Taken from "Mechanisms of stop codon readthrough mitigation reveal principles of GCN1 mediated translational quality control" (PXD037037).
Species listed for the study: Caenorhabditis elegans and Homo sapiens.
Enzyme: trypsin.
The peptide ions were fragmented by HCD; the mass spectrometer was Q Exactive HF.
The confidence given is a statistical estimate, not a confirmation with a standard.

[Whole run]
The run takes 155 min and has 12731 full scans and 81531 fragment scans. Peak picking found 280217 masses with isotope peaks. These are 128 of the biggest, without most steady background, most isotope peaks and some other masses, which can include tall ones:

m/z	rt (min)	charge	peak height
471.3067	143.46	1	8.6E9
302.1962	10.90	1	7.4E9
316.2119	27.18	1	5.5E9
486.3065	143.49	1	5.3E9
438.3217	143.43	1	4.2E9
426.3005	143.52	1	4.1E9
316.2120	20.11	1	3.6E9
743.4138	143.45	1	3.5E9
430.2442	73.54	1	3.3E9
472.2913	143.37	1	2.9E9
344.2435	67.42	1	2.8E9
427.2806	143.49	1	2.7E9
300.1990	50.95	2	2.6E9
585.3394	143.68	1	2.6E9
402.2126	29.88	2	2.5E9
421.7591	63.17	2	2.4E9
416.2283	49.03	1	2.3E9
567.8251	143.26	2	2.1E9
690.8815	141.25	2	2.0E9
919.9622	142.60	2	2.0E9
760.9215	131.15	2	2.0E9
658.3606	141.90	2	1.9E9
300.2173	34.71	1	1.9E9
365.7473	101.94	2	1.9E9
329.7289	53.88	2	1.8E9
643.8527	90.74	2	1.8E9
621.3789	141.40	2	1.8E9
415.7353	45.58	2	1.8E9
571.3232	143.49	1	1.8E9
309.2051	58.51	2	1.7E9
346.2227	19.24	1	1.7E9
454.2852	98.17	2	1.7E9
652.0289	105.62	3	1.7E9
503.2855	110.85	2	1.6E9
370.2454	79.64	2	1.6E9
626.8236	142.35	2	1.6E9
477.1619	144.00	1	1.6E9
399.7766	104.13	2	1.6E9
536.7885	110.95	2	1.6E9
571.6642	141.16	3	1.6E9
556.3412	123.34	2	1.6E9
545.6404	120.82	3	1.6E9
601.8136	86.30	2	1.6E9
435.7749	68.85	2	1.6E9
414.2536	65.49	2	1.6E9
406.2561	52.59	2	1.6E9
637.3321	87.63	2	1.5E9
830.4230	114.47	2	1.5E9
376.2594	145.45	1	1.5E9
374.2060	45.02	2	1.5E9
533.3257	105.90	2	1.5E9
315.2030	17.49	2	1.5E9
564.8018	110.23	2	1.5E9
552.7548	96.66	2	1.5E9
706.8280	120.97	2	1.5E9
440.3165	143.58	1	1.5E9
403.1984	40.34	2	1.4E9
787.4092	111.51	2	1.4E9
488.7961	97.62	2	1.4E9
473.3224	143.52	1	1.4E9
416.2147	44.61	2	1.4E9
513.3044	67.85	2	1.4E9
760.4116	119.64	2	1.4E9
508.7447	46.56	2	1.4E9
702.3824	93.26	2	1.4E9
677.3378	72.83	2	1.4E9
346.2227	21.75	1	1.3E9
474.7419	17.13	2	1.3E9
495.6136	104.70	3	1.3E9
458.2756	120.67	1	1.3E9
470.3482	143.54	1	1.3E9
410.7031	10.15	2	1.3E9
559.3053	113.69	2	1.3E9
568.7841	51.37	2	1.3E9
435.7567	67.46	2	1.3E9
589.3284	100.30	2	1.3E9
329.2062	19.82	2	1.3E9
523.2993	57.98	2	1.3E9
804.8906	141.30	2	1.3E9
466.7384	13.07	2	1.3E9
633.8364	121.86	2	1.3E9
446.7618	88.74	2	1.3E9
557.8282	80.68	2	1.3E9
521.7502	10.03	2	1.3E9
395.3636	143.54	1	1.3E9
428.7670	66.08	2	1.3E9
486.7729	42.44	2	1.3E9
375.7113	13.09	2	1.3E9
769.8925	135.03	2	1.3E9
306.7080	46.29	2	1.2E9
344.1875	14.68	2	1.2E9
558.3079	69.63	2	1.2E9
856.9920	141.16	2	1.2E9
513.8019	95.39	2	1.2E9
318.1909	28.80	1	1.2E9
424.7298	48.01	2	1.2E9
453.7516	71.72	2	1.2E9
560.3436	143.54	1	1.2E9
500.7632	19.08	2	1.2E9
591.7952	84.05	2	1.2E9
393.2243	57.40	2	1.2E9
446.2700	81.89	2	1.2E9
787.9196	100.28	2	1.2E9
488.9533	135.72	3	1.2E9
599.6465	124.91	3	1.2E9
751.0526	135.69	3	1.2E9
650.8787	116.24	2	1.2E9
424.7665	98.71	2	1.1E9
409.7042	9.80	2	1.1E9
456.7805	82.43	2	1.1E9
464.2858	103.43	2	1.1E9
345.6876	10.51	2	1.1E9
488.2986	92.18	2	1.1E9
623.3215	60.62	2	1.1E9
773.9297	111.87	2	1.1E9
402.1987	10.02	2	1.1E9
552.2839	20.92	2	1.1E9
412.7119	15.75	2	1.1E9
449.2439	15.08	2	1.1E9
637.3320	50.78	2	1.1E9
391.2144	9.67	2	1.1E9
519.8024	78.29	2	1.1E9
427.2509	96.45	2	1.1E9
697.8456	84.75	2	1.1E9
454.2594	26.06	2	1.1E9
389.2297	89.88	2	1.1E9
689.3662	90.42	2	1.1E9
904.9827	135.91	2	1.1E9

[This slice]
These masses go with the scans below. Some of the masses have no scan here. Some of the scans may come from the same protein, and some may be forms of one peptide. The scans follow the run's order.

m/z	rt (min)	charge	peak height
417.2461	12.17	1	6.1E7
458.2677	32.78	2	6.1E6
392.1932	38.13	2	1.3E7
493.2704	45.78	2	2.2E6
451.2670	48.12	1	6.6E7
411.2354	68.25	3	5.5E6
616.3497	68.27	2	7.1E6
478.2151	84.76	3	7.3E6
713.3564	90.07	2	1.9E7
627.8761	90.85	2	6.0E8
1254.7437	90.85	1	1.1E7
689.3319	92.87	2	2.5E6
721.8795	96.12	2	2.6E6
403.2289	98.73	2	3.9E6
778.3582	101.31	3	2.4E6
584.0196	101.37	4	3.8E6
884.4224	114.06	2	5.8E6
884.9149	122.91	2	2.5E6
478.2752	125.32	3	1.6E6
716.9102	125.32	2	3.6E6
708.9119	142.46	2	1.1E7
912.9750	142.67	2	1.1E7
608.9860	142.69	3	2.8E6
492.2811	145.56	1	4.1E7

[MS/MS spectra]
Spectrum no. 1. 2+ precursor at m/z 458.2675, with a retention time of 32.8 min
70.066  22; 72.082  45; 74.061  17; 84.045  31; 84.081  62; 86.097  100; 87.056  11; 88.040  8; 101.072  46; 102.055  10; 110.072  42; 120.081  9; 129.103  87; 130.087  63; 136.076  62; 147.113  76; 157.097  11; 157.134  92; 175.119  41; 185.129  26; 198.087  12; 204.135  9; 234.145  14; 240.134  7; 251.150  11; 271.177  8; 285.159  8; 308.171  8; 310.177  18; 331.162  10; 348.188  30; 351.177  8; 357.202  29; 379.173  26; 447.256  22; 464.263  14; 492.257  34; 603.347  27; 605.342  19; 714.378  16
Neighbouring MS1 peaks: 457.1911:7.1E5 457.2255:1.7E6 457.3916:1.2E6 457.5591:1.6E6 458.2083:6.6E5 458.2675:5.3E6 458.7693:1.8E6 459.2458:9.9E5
Fragment matches:
ion	m/z
imm(V)	72.082
imm(Q-NH3)	84.045
imm(K-NH3)	84.081
imm(L/I)	86.097
imm(N)	87.056
imm(Q)	101.072
y1-H2O+	129.103
y1-NH3+	130.087
y1+	147.113
int(GV)	157.097
a2+	157.134
b2+	185.129
y2+	234.145
y3-NH3+	331.162
y3+	348.188
y7-H2O++	357.202
y4+	447.256
y6+	603.347
y7-NH3+	714.378
Top hit: ALQGVVNSK
Est. probability: 99%

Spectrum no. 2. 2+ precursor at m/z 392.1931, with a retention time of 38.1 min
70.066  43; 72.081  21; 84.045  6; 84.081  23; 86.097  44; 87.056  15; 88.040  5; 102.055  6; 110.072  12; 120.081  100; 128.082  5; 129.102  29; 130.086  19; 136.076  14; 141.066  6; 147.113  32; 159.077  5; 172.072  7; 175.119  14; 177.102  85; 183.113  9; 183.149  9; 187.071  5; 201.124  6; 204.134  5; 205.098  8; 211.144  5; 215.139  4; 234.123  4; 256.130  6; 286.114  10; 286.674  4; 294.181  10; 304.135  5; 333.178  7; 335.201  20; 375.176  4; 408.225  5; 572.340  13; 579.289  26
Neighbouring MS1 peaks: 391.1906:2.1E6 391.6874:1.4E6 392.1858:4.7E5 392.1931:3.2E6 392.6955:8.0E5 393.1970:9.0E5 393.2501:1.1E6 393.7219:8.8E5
Fragment matches:
ion	m/z
imm(K-NH3)	84.081
imm(N)	87.056
imm(F)	120.081
y1-H2O+	129.102
y1-NH3+	130.086
y1+	147.113
int(GN)	172.072
a2+	177.102
b2+	205.098
a3+	234.123
int(GNN)	286.114
y2+	294.181
y3+	408.225
y5+	579.289
Top hit: GFGNNFK
Est. probability: 70%

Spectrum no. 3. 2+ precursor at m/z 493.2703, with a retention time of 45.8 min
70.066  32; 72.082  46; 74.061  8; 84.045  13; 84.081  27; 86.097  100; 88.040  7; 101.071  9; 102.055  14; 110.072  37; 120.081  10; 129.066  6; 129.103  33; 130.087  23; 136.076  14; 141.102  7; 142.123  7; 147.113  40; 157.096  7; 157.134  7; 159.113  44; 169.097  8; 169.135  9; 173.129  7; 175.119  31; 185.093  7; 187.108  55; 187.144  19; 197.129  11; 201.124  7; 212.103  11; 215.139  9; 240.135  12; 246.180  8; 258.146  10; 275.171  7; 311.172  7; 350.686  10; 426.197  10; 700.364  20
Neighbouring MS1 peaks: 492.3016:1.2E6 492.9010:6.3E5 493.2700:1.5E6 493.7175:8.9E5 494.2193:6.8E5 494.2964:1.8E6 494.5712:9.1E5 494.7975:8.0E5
Fragment matches:
ion	m/z
imm(P)	70.066
imm(V)	72.082
imm(Q-NH3)	84.045
imm(K-NH3)	84.081
imm(D)	88.040
imm(Q)	101.071
y1-H2O+	129.103
y1-NH3+	130.087
y1+	147.113
a2+	159.113
b2-H2O+	169.097
b2+	187.108
y2-NH3+	258.146
y2+	275.171
int(VPN)	311.172
y6++	350.686
int(PNVD)	426.197
y6+	700.364
Top hit: SVVPNVDQK
Est. probability: 98%

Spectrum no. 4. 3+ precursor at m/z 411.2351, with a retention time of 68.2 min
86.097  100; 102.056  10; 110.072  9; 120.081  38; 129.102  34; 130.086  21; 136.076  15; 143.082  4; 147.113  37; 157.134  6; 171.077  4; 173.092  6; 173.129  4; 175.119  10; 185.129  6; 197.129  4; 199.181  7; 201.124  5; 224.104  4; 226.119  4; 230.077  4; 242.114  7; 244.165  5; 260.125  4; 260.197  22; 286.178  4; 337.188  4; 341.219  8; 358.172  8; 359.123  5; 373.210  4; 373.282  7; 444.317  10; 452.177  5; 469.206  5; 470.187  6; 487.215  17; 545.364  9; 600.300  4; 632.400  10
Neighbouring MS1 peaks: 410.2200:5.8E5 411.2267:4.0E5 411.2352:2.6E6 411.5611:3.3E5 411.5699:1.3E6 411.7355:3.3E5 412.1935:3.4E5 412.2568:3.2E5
Fragment matches:
ion	m/z
imm(L/I)	86.097
imm(E)	102.056
y1-H2O+	129.102
y1-NH3+	130.086
y1+	147.113
int(AI-CO)	157.134
b3-NH3++	171.077
int(TA)	173.092
int(LS-CO)	173.129
int(AI)	185.129
int(LS)	201.124
b2-NH3+	226.119
int(ND)	230.077
int(STA-H2O)	242.114
int(STA)	260.125
y2+	260.197
int(TAI)	286.178
b3+	358.172
int(NDE)	359.123
int(LSTA)	373.210
y3+	373.282
y4+	444.317
b4-H2O+	469.206
b4-NH3+	470.187
b4+	487.215
y5+	545.364
b5+	600.300
y6+	632.400
Top hit: KNDELSTAILK
Est. probability: 99%

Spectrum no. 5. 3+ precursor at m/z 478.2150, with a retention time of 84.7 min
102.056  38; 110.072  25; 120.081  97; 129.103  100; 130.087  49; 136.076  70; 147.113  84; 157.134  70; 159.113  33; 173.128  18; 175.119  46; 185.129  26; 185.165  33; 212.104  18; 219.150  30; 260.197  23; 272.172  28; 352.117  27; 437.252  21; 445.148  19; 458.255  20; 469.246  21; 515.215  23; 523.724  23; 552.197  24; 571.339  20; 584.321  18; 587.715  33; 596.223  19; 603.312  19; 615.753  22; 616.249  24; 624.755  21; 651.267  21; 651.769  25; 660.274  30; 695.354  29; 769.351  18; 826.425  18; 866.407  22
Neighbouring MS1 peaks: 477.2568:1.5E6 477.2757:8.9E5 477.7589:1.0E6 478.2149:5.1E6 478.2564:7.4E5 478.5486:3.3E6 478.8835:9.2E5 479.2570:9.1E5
Fragment matches:
ion	m/z
y1-H2O+	129.103
y1-NH3+	130.087
imm(Y)	136.076
y1+	147.113
a2+	157.134
b2+	185.129
y9-NH3++	515.215
y9++	523.724
y11-H2O++	615.753
y11-NH3++	616.249
y11++	624.755
y12-H2O++	651.267
y12-NH3++	651.769
y12++	660.274
Top hit: LASDYDALDVANK + a calcium ion in place of two protons (+37.947 Da) (site open)
Est. probability: 40%

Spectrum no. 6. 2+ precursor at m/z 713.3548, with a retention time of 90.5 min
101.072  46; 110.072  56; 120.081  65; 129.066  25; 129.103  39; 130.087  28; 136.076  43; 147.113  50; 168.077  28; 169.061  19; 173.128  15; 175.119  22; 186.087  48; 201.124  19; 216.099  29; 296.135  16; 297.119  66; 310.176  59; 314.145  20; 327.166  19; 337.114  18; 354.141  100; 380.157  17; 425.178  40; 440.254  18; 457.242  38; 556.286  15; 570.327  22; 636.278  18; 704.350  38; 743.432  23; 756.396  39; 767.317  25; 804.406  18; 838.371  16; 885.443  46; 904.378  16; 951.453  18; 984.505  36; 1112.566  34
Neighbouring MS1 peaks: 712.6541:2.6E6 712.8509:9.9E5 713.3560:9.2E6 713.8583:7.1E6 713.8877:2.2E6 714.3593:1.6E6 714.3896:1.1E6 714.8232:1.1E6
Fragment matches:
ion	m/z
y1-H2O+	129.103
y1-NH3+	130.087
imm(Y)	136.076
y1+	147.113
b2+	216.099
y7+	743.432
Top hit: TNSYDTPLGTLDK with an M+1 precursor
Est. probability: 55%
Close rivals: MEGIHTLSVM(ox)YK with an M+1 precursor (10%)
The evidence is split between these peptides.

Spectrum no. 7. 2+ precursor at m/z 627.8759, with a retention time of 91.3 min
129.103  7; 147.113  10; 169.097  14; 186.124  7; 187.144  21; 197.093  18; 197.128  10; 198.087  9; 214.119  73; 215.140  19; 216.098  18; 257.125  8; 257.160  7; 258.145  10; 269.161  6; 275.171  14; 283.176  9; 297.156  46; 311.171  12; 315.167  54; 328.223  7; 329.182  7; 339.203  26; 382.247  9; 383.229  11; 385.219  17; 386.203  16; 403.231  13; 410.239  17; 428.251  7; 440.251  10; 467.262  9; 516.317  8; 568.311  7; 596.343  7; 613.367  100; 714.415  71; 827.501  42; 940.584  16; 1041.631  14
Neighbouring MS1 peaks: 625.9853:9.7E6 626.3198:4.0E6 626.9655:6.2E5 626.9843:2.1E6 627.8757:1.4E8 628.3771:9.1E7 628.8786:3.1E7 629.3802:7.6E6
Fragment matches:
ion	m/z
y1-H2O+	129.103
y1+	147.113
a2+	186.124
int(TL-CO)	187.144
b2-NH3+	197.093
int(TL-H2O)	197.128
int(NT-H2O)	198.087
b2+	214.119
int(TL)	215.140
int(NT)	216.098
int(QQ)	257.125
y2-H2O+	257.160
y2-NH3+	258.145
y2+	275.171
b3-H2O+	297.156
int(NTL-H2O)	311.171
b3+	315.167
int(TLI)	328.223
int(NTL)	329.182
int(PLQ)	339.203
y3-H2O+	385.219
y3-NH3+	386.203
y3+	403.231
b4-H2O+	410.239
b4+	428.251
int(TPLQ)	440.251
int(PLQQ)	467.262
y4+	516.317
y5-NH3+	596.343
y5+	613.367
y6+	714.415
y7+	827.501
y8+	940.584
y9+	1041.631
Top hit: VNTLITPLQQK
Est. probability: 99%

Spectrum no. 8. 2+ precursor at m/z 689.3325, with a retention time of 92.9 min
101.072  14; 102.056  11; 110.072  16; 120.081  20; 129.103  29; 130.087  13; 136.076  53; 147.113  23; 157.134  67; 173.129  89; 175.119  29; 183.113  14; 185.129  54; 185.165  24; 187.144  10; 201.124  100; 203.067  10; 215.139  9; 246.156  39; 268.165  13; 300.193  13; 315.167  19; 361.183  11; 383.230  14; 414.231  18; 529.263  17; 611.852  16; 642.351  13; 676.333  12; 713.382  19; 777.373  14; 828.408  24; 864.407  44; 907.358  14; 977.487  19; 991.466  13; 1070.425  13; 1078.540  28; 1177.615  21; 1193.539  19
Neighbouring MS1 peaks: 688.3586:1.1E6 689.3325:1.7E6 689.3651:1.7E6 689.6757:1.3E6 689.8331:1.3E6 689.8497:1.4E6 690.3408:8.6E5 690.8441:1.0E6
Fragment matches:
ion	m/z
y1-H2O+	129.103
y1-NH3+	130.087
imm(Y)	136.076
y1+	147.113
a2+	157.134
b2+	185.129
y3+	315.167
y4+	414.231
y5+	529.263
y6+	642.351
y7+	713.382
y8+	828.408
y9+	991.466
y11+	1193.539
Top hit: LASDYDALDVAN(-nh3)K
Est. probability: 75%

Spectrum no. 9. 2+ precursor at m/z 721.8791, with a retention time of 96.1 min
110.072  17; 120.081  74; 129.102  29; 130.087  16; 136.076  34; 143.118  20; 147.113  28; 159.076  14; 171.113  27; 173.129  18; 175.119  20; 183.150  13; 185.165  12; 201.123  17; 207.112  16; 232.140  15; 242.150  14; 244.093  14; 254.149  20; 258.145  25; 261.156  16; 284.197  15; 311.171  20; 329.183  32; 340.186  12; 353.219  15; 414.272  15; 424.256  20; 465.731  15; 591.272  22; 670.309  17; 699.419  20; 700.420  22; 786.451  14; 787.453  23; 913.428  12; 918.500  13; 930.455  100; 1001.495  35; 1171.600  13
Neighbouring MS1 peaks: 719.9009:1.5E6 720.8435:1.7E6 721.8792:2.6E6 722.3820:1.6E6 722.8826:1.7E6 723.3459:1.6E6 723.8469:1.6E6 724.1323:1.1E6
Fragment matches:
ion	m/z
y1-H2O+	129.102
y1-NH3+	130.087
int(LG-CO)	143.118
y1+	147.113
b2+	159.076
int(LG)	171.113
int(SL-CO)	173.129
int(SL)	201.123
int(GLA)	242.150
b3-H2O+	254.149
int(SLG)	258.145
y2+	261.156
int(LGL)	284.197
b4-H2O+	311.171
b4+	329.183
int(PLE)	340.186
b5-H2O+	424.256
y8++	465.731
y5+	591.272
int(PLETND)	670.309
y8-NH3+	913.428
y8+	930.455
y9+	1001.495
y11+	1171.600
Top hit: ASLGLAPLETNDNK
Est. probability: 99%

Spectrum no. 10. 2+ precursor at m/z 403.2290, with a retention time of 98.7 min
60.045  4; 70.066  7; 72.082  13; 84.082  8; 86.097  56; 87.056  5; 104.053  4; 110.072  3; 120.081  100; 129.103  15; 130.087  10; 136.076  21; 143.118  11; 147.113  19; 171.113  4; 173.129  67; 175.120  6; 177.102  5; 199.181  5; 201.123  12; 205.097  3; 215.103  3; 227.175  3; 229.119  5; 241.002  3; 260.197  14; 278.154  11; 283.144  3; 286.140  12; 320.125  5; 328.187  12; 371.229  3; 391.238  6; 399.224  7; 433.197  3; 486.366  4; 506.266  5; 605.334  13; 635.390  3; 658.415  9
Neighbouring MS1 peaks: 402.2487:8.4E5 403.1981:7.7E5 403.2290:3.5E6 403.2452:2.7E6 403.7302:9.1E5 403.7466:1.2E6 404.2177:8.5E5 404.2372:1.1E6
Fragment matches:
ion	m/z
a1+	60.045
imm(V)	72.082
imm(K-NH3)	84.082
imm(L/I)	86.097
imm(M)	104.053
y1-H2O+	129.103
y1-NH3+	130.087
y1+	147.113
a2+	173.129
b2+	201.123
int(VD)	215.103
int(DL)	229.119
y2+	278.154
int(LVD)	328.187
y3+	391.238
y4+	506.266
y5+	605.334
Top hit: SLVDLMK
Est. probability: 98%

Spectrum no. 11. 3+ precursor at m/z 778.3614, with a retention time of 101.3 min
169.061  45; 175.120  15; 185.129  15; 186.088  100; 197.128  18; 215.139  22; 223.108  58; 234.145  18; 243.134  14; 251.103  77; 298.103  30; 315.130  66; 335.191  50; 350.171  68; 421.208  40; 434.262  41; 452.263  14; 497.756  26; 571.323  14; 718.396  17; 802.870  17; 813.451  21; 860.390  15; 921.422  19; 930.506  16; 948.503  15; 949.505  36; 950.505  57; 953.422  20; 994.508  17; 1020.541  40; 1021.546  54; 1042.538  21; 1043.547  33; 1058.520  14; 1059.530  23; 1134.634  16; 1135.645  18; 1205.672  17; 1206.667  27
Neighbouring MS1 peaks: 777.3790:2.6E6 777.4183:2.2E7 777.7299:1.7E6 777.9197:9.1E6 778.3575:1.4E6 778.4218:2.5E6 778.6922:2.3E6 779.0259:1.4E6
Fragment matches:
ion	m/z
b2-NH3+	169.061
b2+	186.088
y2+	234.145
b3-NH3+	298.103
b3+	315.130
y3+	335.191
y4+	434.262
y5+	571.323
y6+	718.396
y14++	802.870
y15++	860.390
y16-CH4SO++	921.422
y16++	953.422
Top hit: GQELWDTETM(ox)GHDVFHVTSK
Est. probability: 90%

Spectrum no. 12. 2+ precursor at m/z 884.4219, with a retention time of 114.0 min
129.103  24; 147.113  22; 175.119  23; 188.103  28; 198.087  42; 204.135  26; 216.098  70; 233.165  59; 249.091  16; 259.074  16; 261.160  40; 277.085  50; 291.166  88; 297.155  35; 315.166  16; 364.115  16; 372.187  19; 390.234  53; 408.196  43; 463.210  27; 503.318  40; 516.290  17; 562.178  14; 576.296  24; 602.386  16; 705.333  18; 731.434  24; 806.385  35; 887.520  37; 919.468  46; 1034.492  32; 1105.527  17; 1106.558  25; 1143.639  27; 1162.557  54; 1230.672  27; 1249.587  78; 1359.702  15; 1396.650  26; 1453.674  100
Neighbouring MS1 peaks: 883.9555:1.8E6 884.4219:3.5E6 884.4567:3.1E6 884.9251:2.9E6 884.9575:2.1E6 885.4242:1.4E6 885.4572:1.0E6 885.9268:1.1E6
Fragment matches:
ion	m/z
y1+	175.119
a2+	188.103
b2-H2O+	198.087
b2+	216.098
b3-H2O+	297.155
b3+	315.166
b4+	372.187
y3+	463.210
y4+	576.296
y5+	705.333
y6+	806.385
y7+	919.468
y8+	1034.492
y9+	1105.527
y10+	1162.557
y11+	1249.587
y12+	1396.650
y13+	1453.674
Top hit: NTVGFSGADLTEIC(cam)QR
Est. probability: 99%
Another precursor seems to contribute: FIM(ox)ESGAQGVEVIVSGK [z=2] - y1+ 147.113, y2+ 204.135, b2+ 261.160, y3+ 291.166, y4+ 390.234, b3+ 408.196, y5+ 503.318, y6+ 602.386, y7+ 731.434, y9+ 887.520, y12+ 1143.639, y13+ 1230.672

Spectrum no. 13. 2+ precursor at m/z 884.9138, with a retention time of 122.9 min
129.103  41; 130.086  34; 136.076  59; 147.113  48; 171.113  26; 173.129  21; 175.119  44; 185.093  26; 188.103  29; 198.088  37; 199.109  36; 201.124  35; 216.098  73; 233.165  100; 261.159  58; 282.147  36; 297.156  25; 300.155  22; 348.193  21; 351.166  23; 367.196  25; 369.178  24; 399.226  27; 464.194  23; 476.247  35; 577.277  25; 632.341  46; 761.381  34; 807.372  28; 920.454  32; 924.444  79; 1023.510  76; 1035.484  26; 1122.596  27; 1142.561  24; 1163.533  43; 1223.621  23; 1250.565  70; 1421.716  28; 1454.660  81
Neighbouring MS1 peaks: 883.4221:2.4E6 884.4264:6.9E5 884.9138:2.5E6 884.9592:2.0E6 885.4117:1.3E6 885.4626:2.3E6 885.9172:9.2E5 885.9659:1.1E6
Against scan 12, the neutral mass is about 0.98 Da heavier. Recurring here: scan 12's b2+ and y1+. Moved by the same mass: scan 12's y3+ to 464.194, y4+ to 577.277, y6+ to 807.372, y7+ to 920.454, y8+ to 1035.484.
Fragment matches:
ion	m/z
y1+	175.119
a2+	188.103
b2-H2O+	198.088
b2+	216.098
b3-H2O+	297.156
int(ADL)	300.155
y3+	464.194
y4+	577.277
y6+	807.372
y7+	920.454
y8+	1035.484
y10+	1163.533
y11+	1250.565
y13+	1454.660
Top hit: NTVGFSGADLTEIC(cam)Q(deam)R
Est. probability: 99%

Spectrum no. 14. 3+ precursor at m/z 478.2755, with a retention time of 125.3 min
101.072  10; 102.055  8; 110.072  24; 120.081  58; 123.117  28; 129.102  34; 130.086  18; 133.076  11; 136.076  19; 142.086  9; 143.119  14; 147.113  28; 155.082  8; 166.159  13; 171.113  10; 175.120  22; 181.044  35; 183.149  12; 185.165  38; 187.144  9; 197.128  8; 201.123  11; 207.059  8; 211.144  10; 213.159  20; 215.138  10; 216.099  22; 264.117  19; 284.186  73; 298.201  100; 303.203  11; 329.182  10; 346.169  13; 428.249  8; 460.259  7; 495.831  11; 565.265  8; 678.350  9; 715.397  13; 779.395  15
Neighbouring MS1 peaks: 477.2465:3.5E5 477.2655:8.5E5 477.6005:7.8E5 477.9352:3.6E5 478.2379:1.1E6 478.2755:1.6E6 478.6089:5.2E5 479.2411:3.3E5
Fragment matches:
ion	m/z
imm(Q)	101.072
y1-H2O+	129.102
y1-NH3+	130.086
y1+	147.113
a2+	185.165
b2+	213.159
y3+	303.203
b4+	428.249
y5+	565.265
y6+	678.350
y7-CH4SO+	715.397
y7+	779.395
Top hit: IVSQLLTLM(ox)DGVK
Est. probability: 99%

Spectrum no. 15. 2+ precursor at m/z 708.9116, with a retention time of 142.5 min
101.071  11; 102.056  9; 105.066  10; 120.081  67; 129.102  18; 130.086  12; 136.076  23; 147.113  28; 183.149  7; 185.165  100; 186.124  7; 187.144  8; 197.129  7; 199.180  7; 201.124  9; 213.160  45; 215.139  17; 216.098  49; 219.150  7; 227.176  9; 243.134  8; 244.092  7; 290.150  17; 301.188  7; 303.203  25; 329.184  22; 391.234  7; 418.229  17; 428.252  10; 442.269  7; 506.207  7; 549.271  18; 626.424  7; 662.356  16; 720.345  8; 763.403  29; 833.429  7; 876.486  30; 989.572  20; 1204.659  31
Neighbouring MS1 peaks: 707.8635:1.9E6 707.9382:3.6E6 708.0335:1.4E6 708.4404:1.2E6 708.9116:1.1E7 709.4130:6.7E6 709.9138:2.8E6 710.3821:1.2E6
Against scan 14, the neutral mass is about 16.00 Da lighter. Recurring here: scan 14's b2+, b4+, y1+ and y3+. Moved by the same mass: scan 14's y5+ to 549.271, y6+ to 662.356, y7+ to 763.403.
Fragment matches:
ion	m/z
imm(Q)	101.071
y1-H2O+	129.102
y1-NH3+	130.086
y1+	147.113
a2+	185.165
int(LT-CO)	187.144
int(LT-H2O)	197.129
int(LL-CO)	199.180
b2+	213.160
int(LT)	215.139
int(SQ)	216.098
int(LL)	227.176
y3+	303.203
int(SQL)	329.184
y4+	418.229
b4+	428.252
int(SQLL)	442.269
y5+	549.271
y6+	662.356
y7+	763.403
y8+	876.486
y9+	989.572
y11+	1204.659
Top hit: IVSQLLTLMDGVK
Est. probability: 99%

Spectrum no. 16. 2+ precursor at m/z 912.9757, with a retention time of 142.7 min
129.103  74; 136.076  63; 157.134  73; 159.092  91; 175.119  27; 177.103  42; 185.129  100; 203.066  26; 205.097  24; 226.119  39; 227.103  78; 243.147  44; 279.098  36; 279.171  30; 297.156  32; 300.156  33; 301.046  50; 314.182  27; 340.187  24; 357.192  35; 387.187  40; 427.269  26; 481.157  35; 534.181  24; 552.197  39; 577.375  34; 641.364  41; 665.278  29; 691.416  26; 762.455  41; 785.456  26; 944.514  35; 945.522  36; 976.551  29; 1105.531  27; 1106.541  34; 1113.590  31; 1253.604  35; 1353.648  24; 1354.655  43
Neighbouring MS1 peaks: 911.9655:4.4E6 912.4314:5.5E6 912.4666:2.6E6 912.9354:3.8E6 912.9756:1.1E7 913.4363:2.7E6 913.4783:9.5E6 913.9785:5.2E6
Fragment matches:
ion	m/z
imm(Y)	136.076
a2+	157.134
b2+	185.129
y2+	279.171
int(DAL)	300.156
int(ANK)	314.182
b4+	387.187
int(ANKI)	427.269
int(SDYD)	481.157
y5+	577.375
b6+	665.278
y6+	691.416
y7+	762.455
y9+	976.551
Top hit: LASDYDALDVANKIGFI
Est. probability: 99%

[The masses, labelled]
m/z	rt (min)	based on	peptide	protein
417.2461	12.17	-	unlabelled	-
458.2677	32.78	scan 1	ALQGVVNSK	cul-2
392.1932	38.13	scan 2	GFGNNFK (uncertain)	cdc-48.1 (or a close relative), if the peptide is right
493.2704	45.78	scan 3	SVVPNVDQK	Lipase_GDSL domain-containing protein (Q8I4J6)
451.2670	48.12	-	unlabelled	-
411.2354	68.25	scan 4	KNDELSTAILK	cdc-48.1
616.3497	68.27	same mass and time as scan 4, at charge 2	KNDELSTAILK	cdc-48.1
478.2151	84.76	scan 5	LASDYDALDVANK and a calcium ion in place of two protons (+37.947 Da), position not fixed by the fragments (only a guess)	rpl-23A.2, if the peptide is right
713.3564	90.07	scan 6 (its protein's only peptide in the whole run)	TNSYDTPLGTLDK with an M+1 precursor (uncertain)	snu-66, if the peptide is right (rests on one peptide)
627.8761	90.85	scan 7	VNTLITPLQQK	rpl-23A.2 (or a close relative)
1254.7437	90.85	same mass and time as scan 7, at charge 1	VNTLITPLQQK	rpl-23A.2 (or a close relative)
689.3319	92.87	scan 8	LASDYDALDVAN(-nh3)K (uncertain)	rpl-23A.2, if the peptide is right
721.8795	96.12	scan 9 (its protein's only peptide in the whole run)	ASLGLAPLETNDNK	snu-66 (rests on one peptide)
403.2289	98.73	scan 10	SLVDLMK	npp-13
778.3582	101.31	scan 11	GQELWDTETM(ox)GHDVFHVTSK	T09A5.5
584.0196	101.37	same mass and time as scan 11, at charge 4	GQELWDTETM(ox)GHDVFHVTSK	T09A5.5
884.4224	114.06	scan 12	NTVGFSGADLTEIC(cam)QR	cdc-48.1 (or a close relative)
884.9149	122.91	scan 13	NTVGFSGADLTEIC(cam)Q(deam)R	cdc-48.1 (or a close relative)
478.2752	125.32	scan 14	IVSQLLTLM(ox)DGVK	cdc-48.1
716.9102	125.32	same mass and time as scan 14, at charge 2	IVSQLLTLM(ox)DGVK	cdc-48.1
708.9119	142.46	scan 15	IVSQLLTLMDGVK	cdc-48.1
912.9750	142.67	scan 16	LASDYDALDVANKIGFI	rpl-23A.2
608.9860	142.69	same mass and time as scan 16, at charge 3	LASDYDALDVANKIGFI	rpl-23A.2
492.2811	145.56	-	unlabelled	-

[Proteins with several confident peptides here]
- Scans 4, 12, 13, 14 and 15: 3 peptides of Transitional endoplasmic reticulum ATPase homolog 1 (cdc-48.1, P54811). These scans cover residues 14-24, 330-342 and 685-700 of its 809 residues. 1 of the peptides could also come from a close relative. Scan 2 may belong here too.
- Scans 7 and 16: 2 peptides of Large ribosomal subunit protein uL23B (rpl-23A.2, Q20647). These scans cover residues 114-124 and 130-146 of its 146 residues. 1 of the peptides could also come from a close relative. Scans 5 and 8 may belong here too.